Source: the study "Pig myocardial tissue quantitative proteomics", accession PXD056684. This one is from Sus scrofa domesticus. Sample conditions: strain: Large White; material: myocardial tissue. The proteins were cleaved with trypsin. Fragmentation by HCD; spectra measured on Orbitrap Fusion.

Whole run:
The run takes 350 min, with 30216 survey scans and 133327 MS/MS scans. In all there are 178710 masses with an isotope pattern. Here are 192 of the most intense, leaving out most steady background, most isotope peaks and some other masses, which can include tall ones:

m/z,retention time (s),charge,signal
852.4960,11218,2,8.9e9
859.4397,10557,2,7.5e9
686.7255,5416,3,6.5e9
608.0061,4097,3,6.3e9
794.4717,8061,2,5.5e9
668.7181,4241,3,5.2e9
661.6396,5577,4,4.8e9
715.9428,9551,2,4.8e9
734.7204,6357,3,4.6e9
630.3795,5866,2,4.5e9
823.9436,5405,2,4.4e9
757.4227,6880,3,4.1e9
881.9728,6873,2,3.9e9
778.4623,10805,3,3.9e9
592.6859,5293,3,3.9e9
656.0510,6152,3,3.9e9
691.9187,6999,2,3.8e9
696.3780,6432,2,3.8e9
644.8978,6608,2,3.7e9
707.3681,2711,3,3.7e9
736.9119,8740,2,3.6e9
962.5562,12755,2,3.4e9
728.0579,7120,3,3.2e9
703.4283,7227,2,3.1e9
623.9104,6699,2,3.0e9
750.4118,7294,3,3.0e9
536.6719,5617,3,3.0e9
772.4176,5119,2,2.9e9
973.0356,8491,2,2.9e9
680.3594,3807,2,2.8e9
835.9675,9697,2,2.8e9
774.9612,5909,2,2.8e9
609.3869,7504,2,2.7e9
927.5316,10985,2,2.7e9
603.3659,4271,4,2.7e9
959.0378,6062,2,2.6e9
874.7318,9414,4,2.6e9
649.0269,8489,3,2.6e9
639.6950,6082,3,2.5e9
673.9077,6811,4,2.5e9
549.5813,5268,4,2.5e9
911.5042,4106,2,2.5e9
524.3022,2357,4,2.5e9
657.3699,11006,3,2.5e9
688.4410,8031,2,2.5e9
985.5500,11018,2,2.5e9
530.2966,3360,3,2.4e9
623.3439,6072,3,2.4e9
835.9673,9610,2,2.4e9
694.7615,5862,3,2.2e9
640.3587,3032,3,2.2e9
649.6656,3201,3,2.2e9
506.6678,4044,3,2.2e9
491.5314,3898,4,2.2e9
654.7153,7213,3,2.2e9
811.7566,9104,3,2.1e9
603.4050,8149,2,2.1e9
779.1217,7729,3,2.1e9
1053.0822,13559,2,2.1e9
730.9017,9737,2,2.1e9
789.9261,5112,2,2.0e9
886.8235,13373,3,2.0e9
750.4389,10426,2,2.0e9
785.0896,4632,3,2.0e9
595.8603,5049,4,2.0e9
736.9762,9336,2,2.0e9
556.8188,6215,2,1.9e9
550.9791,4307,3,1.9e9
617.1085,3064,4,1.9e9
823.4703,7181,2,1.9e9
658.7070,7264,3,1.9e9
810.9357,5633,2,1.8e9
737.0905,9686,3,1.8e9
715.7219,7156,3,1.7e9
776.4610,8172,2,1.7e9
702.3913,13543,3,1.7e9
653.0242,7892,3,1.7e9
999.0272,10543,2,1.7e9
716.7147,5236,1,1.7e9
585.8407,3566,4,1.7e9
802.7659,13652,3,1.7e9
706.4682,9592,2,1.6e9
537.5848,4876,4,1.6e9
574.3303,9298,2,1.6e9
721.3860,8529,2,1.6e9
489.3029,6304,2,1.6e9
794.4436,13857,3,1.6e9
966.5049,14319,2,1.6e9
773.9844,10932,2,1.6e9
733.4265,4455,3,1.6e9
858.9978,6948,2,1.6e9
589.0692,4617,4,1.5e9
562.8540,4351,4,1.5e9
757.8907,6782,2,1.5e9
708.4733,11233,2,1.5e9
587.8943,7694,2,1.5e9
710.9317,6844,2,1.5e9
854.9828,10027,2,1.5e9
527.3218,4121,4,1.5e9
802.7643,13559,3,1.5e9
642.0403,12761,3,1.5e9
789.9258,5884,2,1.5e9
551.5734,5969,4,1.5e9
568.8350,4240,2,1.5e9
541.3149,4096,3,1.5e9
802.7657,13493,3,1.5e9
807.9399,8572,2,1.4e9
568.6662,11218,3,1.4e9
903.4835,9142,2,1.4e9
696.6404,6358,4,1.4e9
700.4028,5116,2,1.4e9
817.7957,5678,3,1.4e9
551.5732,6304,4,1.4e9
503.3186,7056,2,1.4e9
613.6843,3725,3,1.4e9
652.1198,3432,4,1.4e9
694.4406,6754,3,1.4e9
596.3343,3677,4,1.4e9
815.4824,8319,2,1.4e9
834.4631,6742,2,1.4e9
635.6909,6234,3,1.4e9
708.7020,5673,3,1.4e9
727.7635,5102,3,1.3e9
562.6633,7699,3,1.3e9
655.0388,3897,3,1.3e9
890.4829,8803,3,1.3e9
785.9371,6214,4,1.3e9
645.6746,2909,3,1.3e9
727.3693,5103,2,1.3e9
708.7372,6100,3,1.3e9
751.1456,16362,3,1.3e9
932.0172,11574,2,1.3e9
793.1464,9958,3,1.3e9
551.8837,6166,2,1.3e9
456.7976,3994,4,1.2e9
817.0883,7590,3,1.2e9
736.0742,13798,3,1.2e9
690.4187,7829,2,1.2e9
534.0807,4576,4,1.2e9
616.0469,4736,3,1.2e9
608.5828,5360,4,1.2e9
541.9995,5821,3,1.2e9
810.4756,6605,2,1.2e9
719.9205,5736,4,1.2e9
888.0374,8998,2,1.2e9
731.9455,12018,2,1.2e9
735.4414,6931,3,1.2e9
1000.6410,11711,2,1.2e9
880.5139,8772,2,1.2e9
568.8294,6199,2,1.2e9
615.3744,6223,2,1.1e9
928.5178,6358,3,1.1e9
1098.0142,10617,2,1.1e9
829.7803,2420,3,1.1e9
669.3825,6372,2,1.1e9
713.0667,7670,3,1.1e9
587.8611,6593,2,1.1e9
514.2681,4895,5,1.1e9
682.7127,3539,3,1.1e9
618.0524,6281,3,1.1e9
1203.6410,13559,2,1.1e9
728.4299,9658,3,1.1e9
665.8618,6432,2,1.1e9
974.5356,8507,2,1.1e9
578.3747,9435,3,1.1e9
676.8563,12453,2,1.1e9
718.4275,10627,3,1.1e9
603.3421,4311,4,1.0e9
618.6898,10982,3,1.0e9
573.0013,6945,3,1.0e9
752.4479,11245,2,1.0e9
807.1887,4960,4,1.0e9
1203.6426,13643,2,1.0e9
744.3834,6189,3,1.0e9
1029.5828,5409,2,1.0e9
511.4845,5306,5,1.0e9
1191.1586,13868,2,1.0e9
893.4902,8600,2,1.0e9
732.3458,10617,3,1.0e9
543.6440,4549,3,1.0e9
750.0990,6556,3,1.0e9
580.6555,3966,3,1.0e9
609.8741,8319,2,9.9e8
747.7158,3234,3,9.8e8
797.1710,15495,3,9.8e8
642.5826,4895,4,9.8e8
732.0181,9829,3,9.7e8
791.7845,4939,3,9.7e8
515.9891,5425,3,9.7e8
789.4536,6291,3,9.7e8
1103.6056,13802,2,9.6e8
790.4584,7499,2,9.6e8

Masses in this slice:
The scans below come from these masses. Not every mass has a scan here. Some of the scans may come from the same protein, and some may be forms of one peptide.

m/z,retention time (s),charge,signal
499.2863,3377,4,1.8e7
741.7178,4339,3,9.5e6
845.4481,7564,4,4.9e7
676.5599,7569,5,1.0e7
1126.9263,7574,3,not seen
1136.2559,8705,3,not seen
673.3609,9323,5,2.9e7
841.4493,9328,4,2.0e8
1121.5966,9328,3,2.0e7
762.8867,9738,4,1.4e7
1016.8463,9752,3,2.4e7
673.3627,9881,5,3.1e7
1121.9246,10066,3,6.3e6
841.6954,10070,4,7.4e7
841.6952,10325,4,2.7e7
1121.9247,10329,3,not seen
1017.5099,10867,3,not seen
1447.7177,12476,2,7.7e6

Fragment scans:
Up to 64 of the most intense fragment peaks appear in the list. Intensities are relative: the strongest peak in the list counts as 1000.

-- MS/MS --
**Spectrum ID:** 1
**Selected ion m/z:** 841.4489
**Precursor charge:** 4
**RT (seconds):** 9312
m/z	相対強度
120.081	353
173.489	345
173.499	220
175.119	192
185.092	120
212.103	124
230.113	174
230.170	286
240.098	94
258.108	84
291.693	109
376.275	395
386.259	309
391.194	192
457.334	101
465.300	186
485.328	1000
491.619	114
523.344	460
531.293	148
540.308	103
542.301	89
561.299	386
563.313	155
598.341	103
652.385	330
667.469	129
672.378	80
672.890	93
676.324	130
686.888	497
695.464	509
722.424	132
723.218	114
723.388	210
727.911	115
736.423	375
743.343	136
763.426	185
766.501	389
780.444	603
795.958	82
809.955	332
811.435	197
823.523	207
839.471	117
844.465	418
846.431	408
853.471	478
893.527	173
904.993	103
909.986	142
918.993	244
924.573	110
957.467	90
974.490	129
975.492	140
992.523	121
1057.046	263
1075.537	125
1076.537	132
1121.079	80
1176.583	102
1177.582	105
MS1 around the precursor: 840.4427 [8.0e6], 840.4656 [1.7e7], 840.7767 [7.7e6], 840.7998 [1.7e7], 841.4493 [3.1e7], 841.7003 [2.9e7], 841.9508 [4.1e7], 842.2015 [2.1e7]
Match: (+229.16)-K(+229.16)RADGANSNVFSMFEQTQIQEFK(+229.16)
ID confidence: 99%
Fragment matches:
imm. F	120.081
internal-QT-H2O	212.103
internal-QT	230.113
cleaved tag	230.170
internal-EQ-H2O	240.098
internal-EQ	258.108
y1+	376.275
b4++	465.300
y2+	523.344
b11+++	540.308
y3+	652.385
b9++	686.888
b10-NH3++	727.911
b10++	736.423
y4+	780.444
b11++	809.955
b12-H2O++	844.465
b12++	853.471
y5+	893.527
b13-H2O++	909.986
b13++	918.993
b14++	992.523
b15++	1057.046
b16++	1121.079

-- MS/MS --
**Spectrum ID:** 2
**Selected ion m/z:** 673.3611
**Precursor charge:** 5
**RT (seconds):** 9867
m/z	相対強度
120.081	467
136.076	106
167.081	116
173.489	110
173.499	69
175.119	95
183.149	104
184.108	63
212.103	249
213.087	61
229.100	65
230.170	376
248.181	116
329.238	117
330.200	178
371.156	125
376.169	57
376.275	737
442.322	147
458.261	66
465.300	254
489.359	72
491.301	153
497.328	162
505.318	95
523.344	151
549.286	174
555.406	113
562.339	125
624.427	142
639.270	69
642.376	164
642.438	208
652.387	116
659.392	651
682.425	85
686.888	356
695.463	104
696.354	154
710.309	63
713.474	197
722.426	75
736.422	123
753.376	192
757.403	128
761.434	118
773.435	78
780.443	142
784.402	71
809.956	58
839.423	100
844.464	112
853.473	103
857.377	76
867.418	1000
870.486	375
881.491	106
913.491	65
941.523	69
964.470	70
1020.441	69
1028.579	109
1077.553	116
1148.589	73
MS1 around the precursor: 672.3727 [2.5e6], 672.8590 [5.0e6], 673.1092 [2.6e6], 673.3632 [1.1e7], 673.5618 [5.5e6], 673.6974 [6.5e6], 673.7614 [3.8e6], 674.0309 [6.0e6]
Same neutral mass as scan 1, in a different charge state, but 9 min later. The peaks in common include that scan's b9++, b10++, b11++, b12++, y1+, y2+, y3+ and y4+.
Match: (+229.16)-K(+229.16)RADGANSNVFSMFEQTQIQEFK(+229.16)
ID confidence: 90%
Fragment matches:
imm. F	120.081
cleaved tag	230.170
y1+	376.275
b9+++	458.261
b4++	465.300
y2+	523.344
y3+	652.387
b9++	686.888
b10++	736.422
y4+	780.443
b11++	809.956
b12-H2O++	844.464
b12++	853.473

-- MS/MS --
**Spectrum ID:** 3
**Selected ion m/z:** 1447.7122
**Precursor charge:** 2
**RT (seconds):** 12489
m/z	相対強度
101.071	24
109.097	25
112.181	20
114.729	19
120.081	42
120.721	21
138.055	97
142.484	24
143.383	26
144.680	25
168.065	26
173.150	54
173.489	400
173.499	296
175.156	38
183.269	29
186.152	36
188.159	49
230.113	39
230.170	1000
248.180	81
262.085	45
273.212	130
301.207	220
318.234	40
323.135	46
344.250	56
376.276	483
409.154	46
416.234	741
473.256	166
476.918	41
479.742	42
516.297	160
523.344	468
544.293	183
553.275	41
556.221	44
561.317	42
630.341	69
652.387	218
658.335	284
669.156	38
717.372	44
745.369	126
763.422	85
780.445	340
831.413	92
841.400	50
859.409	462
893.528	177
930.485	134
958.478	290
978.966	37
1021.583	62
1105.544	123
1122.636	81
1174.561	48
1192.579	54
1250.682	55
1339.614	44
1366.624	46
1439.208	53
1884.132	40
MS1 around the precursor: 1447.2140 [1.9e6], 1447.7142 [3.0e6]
Match: (+229.16)-AAAEGSSN(+0.98)VFSMFDQTQIQEFK(+229.16)
ID confidence: 80%
Alternative assignments: (+229.16)-AAAEGSSNVFSMFDQTQIQEFK(+229.16) isolated at M+1 (confidence 10%); another sequence or form (confidence 10%)
Fragment matches, taking the likeliest candidate:
imm. Q	101.071
imm. F	120.081
cleaved tag	230.170
a1+	273.212
b1+	301.207
a2+	344.250
y1+	376.276
y2+	523.344
y3+	652.387
y4-NH3+	763.422
y4+	780.445
y5+	893.528
y6+	1021.583
y7+	1122.636
y8+	1250.682
precursor-NH3++	1439.208

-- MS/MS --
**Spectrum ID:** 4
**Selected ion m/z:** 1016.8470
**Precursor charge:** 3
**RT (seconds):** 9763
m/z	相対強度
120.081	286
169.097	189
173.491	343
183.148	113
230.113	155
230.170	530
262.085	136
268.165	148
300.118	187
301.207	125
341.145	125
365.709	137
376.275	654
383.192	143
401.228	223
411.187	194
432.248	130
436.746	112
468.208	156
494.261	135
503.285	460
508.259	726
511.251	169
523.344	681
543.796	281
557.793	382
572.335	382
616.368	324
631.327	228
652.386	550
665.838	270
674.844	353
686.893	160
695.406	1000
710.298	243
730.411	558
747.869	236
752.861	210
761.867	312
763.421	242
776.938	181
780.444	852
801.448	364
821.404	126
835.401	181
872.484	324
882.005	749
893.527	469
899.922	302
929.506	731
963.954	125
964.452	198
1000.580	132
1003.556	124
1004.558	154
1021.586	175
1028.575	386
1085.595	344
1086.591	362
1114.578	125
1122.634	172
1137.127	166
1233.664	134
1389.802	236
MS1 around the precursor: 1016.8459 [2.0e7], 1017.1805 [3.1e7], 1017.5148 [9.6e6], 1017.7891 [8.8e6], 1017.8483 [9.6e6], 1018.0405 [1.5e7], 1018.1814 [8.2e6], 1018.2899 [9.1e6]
Match: (+229.16)-RAAAEGSSN(-17.03)VFSM(+15.99)FDQTQIQEFK(+229.16)
ID confidence: 30%
Alternative assignments: another sequence or form (confidence 70%)
Fragment matches:
imm. F	120.081
cleaved tag	230.170
y1+	376.275
b7++	436.746
y2+	523.344
y3+	652.386
y9-NH3++	674.844
y4-NH3+	763.421
y4+	780.444
y11-H2O++	821.404
b7+	872.484
y5+	893.527
b15++	899.922
b16++	963.954
b16++ M+1	964.452
y6-NH3+	1004.558
y6+	1021.586
y7+	1122.634
y8-NH3+	1233.664

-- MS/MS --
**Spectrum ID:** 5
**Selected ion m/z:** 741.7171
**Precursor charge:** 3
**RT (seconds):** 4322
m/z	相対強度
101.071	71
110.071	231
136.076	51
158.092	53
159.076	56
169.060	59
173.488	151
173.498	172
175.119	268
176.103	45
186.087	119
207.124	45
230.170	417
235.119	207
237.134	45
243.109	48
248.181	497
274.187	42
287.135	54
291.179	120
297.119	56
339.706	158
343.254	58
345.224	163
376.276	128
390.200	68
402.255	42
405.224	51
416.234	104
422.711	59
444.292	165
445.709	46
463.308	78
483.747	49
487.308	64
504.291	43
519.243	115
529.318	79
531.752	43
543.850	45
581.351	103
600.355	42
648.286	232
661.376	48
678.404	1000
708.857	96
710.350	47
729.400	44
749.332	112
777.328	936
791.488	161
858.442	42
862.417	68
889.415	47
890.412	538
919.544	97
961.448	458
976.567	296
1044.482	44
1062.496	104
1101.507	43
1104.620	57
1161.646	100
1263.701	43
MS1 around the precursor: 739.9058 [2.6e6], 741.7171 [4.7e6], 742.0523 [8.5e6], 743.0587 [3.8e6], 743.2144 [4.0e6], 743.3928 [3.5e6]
Match: (+229.16)-C(+57.02)EEELATGQGQLPHVAVR
ID confidence: 99%
Fragment matches:
imm. Q	101.071
imm. H	110.071
y1-NH3+	158.092
internal-TG	159.076
y1+	175.119
internal-GQ	186.087
internal-PH-CO	207.124
cleaved tag	230.170
internal-PH	235.119
internal-HV	237.134
internal-GQG	243.109
y2+	274.187
internal-TGQ	287.135
y5++	291.179
y6++	339.706
y3+	345.224
b1+	390.200
internal-PHVA	405.224
y4+	444.292
internal-PHVAV	504.291
b2+	519.243
y5+	581.351
b3+	648.286
y6-NH3+	661.376
y6+	678.404
a4+	749.332
b4+	777.328
y7+	791.488
a5+	862.417
b5+	890.412
y8+	919.544
b6+	961.448
y9+	976.567
b7-H2O+	1044.482
b7+	1062.496
b8-H2O+	1101.507
y10+	1104.620
y11+	1161.646

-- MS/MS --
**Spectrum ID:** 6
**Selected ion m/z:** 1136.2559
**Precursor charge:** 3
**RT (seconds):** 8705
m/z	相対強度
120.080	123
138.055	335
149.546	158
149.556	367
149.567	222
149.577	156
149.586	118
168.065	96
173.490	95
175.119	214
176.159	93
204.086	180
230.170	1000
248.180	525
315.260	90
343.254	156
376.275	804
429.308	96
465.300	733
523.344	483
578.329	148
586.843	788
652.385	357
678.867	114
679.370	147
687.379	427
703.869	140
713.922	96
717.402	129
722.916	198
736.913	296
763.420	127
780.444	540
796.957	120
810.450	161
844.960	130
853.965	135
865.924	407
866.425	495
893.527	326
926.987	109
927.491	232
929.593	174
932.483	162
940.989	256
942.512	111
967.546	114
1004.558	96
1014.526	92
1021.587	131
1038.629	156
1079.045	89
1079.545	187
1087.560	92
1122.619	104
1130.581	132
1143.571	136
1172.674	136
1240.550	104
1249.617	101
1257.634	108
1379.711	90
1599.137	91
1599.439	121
Match: (+229.16)-K(+229.16)RADGANS(+27.99)NVFSM(+15.99)FEQTQIQEFK(+229.16)
ID confidence: 40%
Alternative assignments: (+229.16)-K(+229.16)RADGANSNVFS(+27.99)M(+15.99)FEQTQIQEFK(+229.16) (confidence 40%); another sequence or form (confidence 20%)
Fragment matches, taking the likeliest candidate:
imm. F	120.080
cleaved tag	230.170
y1+	376.275
b4++	465.300
y2+	523.344
y3+	652.385
y4-NH3+	763.420
y4+	780.444
y5+	893.527
b4+	929.593
b13++	940.989
y6-NH3+	1004.558
b14++	1014.526
y6+	1021.587
b15++	1079.045
b15++ M+1	1079.545
precursor-NH3+++	1130.581
b18++	1257.634

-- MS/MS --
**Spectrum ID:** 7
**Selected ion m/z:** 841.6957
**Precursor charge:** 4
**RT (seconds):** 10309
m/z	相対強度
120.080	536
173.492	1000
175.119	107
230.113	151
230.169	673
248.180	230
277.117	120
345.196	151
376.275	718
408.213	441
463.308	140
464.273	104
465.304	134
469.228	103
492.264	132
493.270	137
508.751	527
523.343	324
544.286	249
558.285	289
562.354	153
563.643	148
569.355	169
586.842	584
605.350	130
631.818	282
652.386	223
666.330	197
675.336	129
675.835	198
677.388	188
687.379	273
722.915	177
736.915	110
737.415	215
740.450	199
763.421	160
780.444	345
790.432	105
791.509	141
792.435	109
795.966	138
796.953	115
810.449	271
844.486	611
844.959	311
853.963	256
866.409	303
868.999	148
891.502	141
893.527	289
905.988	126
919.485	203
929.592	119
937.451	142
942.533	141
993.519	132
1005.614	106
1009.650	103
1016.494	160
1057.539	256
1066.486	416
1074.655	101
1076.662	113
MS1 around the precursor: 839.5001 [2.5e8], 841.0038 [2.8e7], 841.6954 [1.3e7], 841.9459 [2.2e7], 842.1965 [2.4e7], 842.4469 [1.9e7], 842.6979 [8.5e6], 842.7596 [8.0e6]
Relative to scan 2, this peptide measures about 0.98 Da heavier. Shared peaks include that scan's b4++, y1+, y2+, y3+ and y4+. Shifted by that mass, divided by the ion's charge: that scan's b9++ to 687.379, b10++ to 736.915, b11++ to 810.449, b12++ to 853.963.
Match: (+229.16)-K(+229.16)RADGAN(+0.98)SNVFSMFEQTQIQEFK(+229.16)
ID confidence: 95%
Fragment matches:
imm. F	120.080
cleaved tag	230.169
y1+	376.275
b4++	465.304
y2+	523.343
b7++	586.842
y3+	652.386
b9++	687.379
b10++	736.915
y4-NH3+	763.421
y4+	780.444
b11++	810.449
b12-H2O++	844.959
b12++	853.963
y5+	893.527
b13++	919.485
b4+	929.592
b15++	1057.539

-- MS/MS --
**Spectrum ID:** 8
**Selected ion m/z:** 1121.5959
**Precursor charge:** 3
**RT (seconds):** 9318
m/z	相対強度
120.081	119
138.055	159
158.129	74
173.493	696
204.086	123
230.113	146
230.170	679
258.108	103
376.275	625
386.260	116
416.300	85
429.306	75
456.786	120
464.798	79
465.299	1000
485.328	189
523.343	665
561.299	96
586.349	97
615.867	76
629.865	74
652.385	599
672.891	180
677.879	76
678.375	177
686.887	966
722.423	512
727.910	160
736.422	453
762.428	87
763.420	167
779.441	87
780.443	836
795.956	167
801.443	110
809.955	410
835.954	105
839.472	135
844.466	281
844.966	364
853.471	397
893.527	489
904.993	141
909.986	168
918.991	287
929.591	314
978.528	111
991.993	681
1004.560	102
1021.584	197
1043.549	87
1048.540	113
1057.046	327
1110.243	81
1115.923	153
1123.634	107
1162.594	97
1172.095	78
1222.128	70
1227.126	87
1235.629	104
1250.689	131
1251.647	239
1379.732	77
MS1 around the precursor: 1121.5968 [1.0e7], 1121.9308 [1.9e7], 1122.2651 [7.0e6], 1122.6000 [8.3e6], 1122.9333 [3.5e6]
The same neutral mass as scan 1, at another charge and at about the same time. Shared peaks include that scan's b12++, b13++, b15++, y1+, y2+, y3+, y4+ and y5+.
Match: (+229.16)-K(+229.16)RADGANSNVFSMFEQTQIQEFK(+229.16)
ID confidence: 99%
Fragment matches:
imm. F	120.081
internal-QT	230.113
cleaved tag	230.170
internal-EQ	258.108
y1+	376.275
b4-NH3++	456.786
b4++	465.299
y2+	523.343
b7++	586.349
b8++	629.865
y3+	652.385
b9-H2O++	677.879
b9-NH3++	678.375
b9++	686.887
b10-NH3++	727.910
b10++	736.422
y4-H2O+	762.428
y4-NH3+	763.420
y4+	780.443
b11-NH3++	801.443
b11++	809.955
b12-H2O++	844.466
b12-NH3++	844.966
b12++	853.471
y5+	893.527
b13-H2O++	909.986
b13++	918.991
b4+	929.591
y6-NH3+	1004.560
y6+	1021.584
b15-NH3++	1048.540
b15++	1057.046
precursor-NH3+++	1115.923
b17-H2O++	1162.594
b18-NH3++	1227.126
b18++	1235.629
y8+	1250.689
y9+	1379.732

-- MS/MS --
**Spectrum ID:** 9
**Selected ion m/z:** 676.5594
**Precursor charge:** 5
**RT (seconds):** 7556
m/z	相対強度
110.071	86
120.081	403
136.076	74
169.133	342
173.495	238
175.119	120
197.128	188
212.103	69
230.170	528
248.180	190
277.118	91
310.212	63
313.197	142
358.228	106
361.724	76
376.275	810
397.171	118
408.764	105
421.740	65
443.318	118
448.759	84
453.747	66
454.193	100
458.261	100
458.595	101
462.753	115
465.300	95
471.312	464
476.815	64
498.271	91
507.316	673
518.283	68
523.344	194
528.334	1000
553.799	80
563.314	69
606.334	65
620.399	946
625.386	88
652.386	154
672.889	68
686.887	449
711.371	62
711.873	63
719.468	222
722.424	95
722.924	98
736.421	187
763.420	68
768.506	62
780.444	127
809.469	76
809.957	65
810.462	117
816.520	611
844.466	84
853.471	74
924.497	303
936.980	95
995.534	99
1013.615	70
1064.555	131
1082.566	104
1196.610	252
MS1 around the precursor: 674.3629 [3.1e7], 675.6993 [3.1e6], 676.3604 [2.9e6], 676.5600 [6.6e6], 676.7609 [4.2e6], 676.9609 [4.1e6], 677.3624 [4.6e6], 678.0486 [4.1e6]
Compared with scan 2, the neutral mass is about 15.99 Da heavier. The peaks in common include that scan's b9+++, b10++, b11++, b12++, y1+, y2+, y3+ and y4+.
Match: (+229.16)-K(+229.16)RADGANSNVFSM(+15.99)FEQTQIQEFK(+229.16)
ID confidence: 90%
Fragment matches:
imm. F	120.081
cleaved tag	230.170
y1+	376.275
b9+++	458.261
b9+++ M+1	458.595
b4++	465.300
y2+	523.344
y3+	652.386
b9++	686.887
b10++	736.421
y4-NH3+	763.420
y4+	780.444
b11++	809.957
b11++ M+1	810.462
b12-H2O++	844.466
b12++	853.471

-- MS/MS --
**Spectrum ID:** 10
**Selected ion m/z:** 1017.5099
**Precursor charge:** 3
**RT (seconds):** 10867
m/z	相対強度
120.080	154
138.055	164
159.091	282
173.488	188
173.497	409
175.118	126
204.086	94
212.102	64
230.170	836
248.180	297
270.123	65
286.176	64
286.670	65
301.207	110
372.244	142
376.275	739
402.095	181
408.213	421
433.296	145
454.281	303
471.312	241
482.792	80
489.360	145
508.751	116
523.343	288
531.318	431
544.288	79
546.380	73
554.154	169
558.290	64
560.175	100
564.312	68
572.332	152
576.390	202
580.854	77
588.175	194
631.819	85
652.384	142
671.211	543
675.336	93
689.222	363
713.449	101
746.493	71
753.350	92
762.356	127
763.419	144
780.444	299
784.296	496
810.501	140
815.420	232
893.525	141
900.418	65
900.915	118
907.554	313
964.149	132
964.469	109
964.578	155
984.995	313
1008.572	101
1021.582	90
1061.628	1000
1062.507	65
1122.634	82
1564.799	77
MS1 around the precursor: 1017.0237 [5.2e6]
Match: (+229.16)-RAAAEGSSN(+0.98)VFSMFDQTQIQEFK(+229.16)
ID confidence: 65%
Alternative assignments: (+229.16)-RAAAEGSSNVFSMFDQTQIQEFK(+229.16) isolated at M+1 (confidence 15%); (+229.16)-RAAAEGSSNVFSMFDQ(+0.98)TQIQEFK(+229.16) (confidence 10%)
Fragment matches, taking the likeliest candidate:
imm. F	120.080
cleaved tag	230.170
y1+	376.275
y2+	523.343
y3+	652.384
y4-NH3+	763.419
y4+	780.444
y5+	893.525
b15++	900.915
y6+	1021.582
y7+	1122.634

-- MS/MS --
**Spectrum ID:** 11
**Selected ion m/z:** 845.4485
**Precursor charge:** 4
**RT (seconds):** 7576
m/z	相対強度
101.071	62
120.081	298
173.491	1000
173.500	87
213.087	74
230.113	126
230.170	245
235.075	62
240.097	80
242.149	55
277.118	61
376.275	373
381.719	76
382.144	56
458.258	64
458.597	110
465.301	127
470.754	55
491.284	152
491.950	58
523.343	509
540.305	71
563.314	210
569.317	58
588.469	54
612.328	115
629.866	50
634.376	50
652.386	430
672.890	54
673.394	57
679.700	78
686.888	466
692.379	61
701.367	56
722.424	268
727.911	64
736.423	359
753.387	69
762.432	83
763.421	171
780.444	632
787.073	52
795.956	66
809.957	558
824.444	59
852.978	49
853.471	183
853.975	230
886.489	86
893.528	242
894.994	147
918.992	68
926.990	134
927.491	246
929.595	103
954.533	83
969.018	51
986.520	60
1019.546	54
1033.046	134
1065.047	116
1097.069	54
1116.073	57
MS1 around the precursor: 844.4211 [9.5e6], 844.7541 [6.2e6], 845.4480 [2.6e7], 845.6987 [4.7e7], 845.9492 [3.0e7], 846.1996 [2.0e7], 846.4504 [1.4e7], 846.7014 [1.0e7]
The same neutral mass as scan 9, at another charge and at about the same time. Shared peaks include scan 9's b9+++, b10++, b11++, b12++, y1+, y2+, y3+ and y4+.
Match: (+229.16)-K(+229.16)RADGANSNVFSM(+15.99)FEQTQIQEFK(+229.16)
ID confidence: 99%
Fragment matches:
imm. Q	101.071
imm. F	120.081
internal-QT	230.113
cleaved tag	230.170
internal-SM(+15.99)	235.075
internal-QI	242.149
internal-FE	277.118
y1+	376.275
y4-H2O++	381.719
internal-FSM(+15.99)	382.144
b9+++	458.258
b4++	465.301
b10+++	491.284
y2+	523.343
b11+++	540.305
b12+++	569.317
b8++	629.866
y3-H2O+	634.376
y3+	652.386
b9++	686.888
b10-NH3++	727.911
b10++	736.423
y4-H2O+	762.432
y4-NH3+	763.421
y4+	780.444
b11++	809.957
b12++	853.471
b12++ M+1	853.975
y5+	893.528
b13++	926.990
b13++ M+1	927.491
b4+	929.595
b15++	1065.047

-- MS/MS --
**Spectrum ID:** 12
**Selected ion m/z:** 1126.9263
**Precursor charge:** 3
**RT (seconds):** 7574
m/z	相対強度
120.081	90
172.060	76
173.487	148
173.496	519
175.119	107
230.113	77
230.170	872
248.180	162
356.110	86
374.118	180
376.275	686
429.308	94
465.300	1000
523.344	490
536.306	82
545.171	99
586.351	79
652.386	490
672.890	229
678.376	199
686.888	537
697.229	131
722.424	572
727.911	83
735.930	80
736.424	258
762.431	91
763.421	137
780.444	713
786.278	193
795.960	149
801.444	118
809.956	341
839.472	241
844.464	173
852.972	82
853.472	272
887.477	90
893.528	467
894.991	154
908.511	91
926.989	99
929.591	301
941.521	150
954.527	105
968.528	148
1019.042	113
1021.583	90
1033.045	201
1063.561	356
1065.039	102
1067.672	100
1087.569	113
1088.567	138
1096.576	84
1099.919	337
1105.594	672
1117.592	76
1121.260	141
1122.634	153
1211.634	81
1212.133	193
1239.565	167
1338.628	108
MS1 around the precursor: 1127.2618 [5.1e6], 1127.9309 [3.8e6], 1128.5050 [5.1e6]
Same neutral mass as scan 9, in a different charge state and at about the same time. The peaks in common include scan 9's b9++, b10++, b11++, b12++, y1+, y2+, y3+ and y4+.
Match: (+229.16)-K(+229.16)RADGANSNVFSM(+15.99)FEQTQIQEFK(+229.16)
ID confidence: 99%
Fragment matches:
imm. F	120.081
internal-QT	230.113
cleaved tag	230.170
y1+	376.275
b4++	465.300
y2+	523.344
b7++	586.351
y3+	652.386
b9-NH3++	678.376
b9++	686.888
b10-NH3++	727.911
b10++	736.424
y4-H2O+	762.431
y4-NH3+	763.421
y4+	780.444
b11-NH3++	801.444
b11++	809.956
b12-H2O++	844.464
b12++	853.472
y5+	893.528
b13++	926.989
b4+	929.591
y6+	1021.583
b15++	1065.039
precursor-CH4SO+++	1105.594
precursor-NH3+++	1121.260
y7+	1122.634

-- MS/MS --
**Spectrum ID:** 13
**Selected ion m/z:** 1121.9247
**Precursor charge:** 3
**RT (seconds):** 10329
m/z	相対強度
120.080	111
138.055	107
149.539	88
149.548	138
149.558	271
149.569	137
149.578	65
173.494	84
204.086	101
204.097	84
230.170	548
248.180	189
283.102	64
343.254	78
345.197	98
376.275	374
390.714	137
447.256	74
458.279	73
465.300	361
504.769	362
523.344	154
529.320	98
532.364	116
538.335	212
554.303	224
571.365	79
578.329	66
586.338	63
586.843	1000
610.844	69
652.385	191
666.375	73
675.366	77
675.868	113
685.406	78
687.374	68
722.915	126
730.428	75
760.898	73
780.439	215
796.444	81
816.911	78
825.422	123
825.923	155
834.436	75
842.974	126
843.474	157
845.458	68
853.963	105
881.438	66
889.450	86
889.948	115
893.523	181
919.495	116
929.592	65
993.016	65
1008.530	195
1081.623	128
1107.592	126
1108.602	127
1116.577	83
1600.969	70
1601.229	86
The same neutral mass as scan 7, in a different charge state and at about the same time. Recurring here: scan 7's b7++, b9++, b12++, y1+, y2+, y3+, y4+ and y5+.
Match: (+229.16)-K(+229.16)RADGAN(+0.98)SNVFSMFEQTQIQEFK(+229.16)
ID confidence: 98%
Fragment matches:
imm. F	120.080
cleaved tag	230.170
y1+	376.275
b4++	465.300
y2+	523.344
b7-NH3++	578.329
b7++	586.843
y3+	652.385
b9++	687.374
y4+	780.439
b12-NH3++	845.458
b12++	853.963
y5+	893.523
b4+	929.592
b14++	993.016

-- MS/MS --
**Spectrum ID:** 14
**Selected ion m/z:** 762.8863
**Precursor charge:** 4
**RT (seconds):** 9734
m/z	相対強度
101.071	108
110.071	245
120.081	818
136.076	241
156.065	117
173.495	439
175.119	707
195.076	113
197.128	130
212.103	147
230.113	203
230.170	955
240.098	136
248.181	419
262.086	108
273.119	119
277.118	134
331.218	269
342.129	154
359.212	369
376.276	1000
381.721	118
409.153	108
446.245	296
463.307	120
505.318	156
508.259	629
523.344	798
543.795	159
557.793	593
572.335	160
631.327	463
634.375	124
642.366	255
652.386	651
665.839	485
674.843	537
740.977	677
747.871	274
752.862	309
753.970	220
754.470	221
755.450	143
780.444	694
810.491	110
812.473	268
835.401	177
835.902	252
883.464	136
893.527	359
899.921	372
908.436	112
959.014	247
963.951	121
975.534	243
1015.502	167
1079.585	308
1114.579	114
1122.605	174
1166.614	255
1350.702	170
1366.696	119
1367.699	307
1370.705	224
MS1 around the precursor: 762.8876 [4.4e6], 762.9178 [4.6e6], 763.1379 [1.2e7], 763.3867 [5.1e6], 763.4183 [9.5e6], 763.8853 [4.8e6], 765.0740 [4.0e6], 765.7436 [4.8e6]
Match: (+229.16)-RAAAEGSSN(-17.03)VFSM(+15.99)FDQTQIQEFK(+229.16)
ID confidence: 25%
Alternative assignments: (+229.16)-RAAAEGSSNVFSM(+15.99)FDQ(-17.03)TQIQEFK(+229.16) (confidence 5%); another sequence or form (confidence 70%)
Fragment matches, taking the likeliest candidate:
imm. Q	101.071
imm. F	120.081
cleaved tag	230.170
y1+	376.276
y4-H2O++	381.721
y2+	523.344
y3-H2O+	634.375
y3+	652.386
y9-NH3++	674.843
y4+	780.444
y5+	893.527
b15++	899.921
b16++	963.951

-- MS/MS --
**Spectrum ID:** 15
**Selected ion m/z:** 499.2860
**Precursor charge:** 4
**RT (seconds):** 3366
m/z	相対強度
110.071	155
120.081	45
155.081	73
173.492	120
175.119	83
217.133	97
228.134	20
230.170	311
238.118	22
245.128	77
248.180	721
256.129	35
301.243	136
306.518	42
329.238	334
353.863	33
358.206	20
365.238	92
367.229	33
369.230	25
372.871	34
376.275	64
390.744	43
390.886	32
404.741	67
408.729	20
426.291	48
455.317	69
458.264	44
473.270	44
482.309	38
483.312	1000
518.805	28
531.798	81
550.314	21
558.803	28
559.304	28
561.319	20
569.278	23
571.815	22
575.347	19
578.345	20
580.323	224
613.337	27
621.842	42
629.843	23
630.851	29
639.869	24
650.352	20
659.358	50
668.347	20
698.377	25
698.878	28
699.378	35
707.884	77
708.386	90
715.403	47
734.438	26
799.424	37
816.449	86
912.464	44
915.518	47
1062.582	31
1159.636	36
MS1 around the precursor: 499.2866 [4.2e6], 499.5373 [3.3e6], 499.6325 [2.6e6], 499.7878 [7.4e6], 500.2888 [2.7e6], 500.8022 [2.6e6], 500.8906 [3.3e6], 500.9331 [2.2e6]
Match: (+229.16)-VPGPVTGQAVRWRGER
ID confidence: 90%
Fragment matches:
y1+	175.119
cleaved tag	230.170
a1+	301.243
b1+	329.238
b2+	426.291
a3+	455.317
b3+	483.312
y12-H2O++	698.878
y12-NH3++	699.378
y12++	707.884
y12++ M+1	708.386

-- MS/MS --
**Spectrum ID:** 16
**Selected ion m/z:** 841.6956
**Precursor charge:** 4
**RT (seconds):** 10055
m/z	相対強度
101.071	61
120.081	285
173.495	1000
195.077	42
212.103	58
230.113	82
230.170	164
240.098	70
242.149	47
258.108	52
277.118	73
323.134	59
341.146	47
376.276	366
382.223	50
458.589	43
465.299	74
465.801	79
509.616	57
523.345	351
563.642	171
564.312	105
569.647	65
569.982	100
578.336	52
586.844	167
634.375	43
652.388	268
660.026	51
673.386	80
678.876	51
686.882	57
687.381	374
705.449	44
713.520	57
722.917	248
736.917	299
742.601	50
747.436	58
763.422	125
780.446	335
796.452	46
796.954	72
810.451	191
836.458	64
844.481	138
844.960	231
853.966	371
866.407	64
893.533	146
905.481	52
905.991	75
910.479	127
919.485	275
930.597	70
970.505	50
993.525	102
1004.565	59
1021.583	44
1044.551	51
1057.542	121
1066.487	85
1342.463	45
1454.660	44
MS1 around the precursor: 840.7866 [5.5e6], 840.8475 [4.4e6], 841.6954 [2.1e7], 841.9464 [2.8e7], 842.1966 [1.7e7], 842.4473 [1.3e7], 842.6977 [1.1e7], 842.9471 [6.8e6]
The same precursor as scan 7, but 4 min earlier. The peaks in common include scan 7's b12++, b13++, b15++, y1+, y2+, y3+, y4+ and y5+.
Match: (+229.16)-K(+229.16)RADGAN(+0.98)SNVFSMFEQTQIQEFK(+229.16)
ID confidence: 85%
Alternative assignments: another sequence or form (confidence 15%)
Fragment matches:
imm. Q	101.071
imm. F	120.081
internal-QT-H2O	212.103
internal-QT	230.113
cleaved tag	230.170
internal-EQ-H2O	240.098
internal-QI	242.149
internal-EQ	258.108
internal-FE	277.118
y1+	376.276
b9+++	458.589
b4++	465.299
b4++ M+1	465.801
y2+	523.345
b12+++	569.647
b12+++ M+1	569.982
b7-NH3++	578.336
b7++	586.844
y3-H2O+	634.375
y3+	652.388
b9++	687.381
b10++	736.917
y4-NH3+	763.422
y4+	780.446
b11++	810.451
b12-H2O++	844.960
b12++	853.966
y5+	893.533
b13-H2O++	910.479
b13++	919.485
y6-NH3+	1004.565
y6+	1021.583
b15++	1057.542

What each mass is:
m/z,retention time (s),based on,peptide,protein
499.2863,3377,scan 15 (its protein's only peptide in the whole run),(+229.16)-VPGPVTGQAVRWRGER,Ras-related protein Rab (A0A4X1VR77) (rests on one peptide)
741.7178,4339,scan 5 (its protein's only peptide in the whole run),(+229.16)-C(+57.02)EEELATGQGQLPHVAVR,MICOS complex subunit MIC25 (A0A8D1KBG3) (rests on one peptide)
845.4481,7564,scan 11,(+229.16)-K(+229.16)RADGANSNVFSM(+15.99)FEQTQIQEFK(+229.16),MYL2
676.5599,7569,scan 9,(+229.16)-K(+229.16)RADGANSNVFSM(+15.99)FEQTQIQEFK(+229.16),MYL2
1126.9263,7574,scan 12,(+229.16)-K(+229.16)RADGANSNVFSM(+15.99)FEQTQIQEFK(+229.16),MYL2
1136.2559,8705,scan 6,(+229.16)-K(+229.16)RADGANS(+27.99)NVFSM(+15.99)FEQTQIQEFK(+229.16) (only a guess),"MYL2, if the peptide is right"
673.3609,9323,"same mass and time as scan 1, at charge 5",(+229.16)-K(+229.16)RADGANSNVFSMFEQTQIQEFK(+229.16),MYL2
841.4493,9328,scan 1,(+229.16)-K(+229.16)RADGANSNVFSMFEQTQIQEFK(+229.16),MYL2
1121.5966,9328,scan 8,(+229.16)-K(+229.16)RADGANSNVFSMFEQTQIQEFK(+229.16),MYL2
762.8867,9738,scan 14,(+229.16)-RAAAEGSSN(-17.03)VFSM(+15.99)FDQTQIQEFK(+229.16) (only a guess),"a variant or close relative of MYL2, if the peptide is right"
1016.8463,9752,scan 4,(+229.16)-RAAAEGSSN(-17.03)VFSM(+15.99)FDQTQIQEFK(+229.16) (only a guess),"a variant or close relative of MYL2, if the peptide is right"
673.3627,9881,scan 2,(+229.16)-K(+229.16)RADGANSNVFSMFEQTQIQEFK(+229.16),MYL2
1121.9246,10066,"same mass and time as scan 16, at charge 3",(+229.16)-K(+229.16)RADGAN(+0.98)SNVFSMFEQTQIQEFK(+229.16),MYL2
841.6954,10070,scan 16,(+229.16)-K(+229.16)RADGAN(+0.98)SNVFSMFEQTQIQEFK(+229.16),MYL2
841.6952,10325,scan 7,(+229.16)-K(+229.16)RADGAN(+0.98)SNVFSMFEQTQIQEFK(+229.16),MYL2
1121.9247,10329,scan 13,(+229.16)-K(+229.16)RADGAN(+0.98)SNVFSMFEQTQIQEFK(+229.16),MYL2
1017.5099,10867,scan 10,(+229.16)-RAAAEGSSN(+0.98)VFSMFDQTQIQEFK(+229.16) (uncertain),a variant or close relative of MYL2
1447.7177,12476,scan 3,(+229.16)-AAAEGSSN(+0.98)VFSMFDQTQIQEFK(+229.16) (uncertain),a variant or close relative of MYL2

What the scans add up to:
- Scans 1, 2, 3, 7, 8, 9, 10, 11, 12, 13 and 16: 3 peptides of MYL2 (MYL2, Q8MHY0) or of its close relatives. Scans 4, 6 and 14 may belong here too.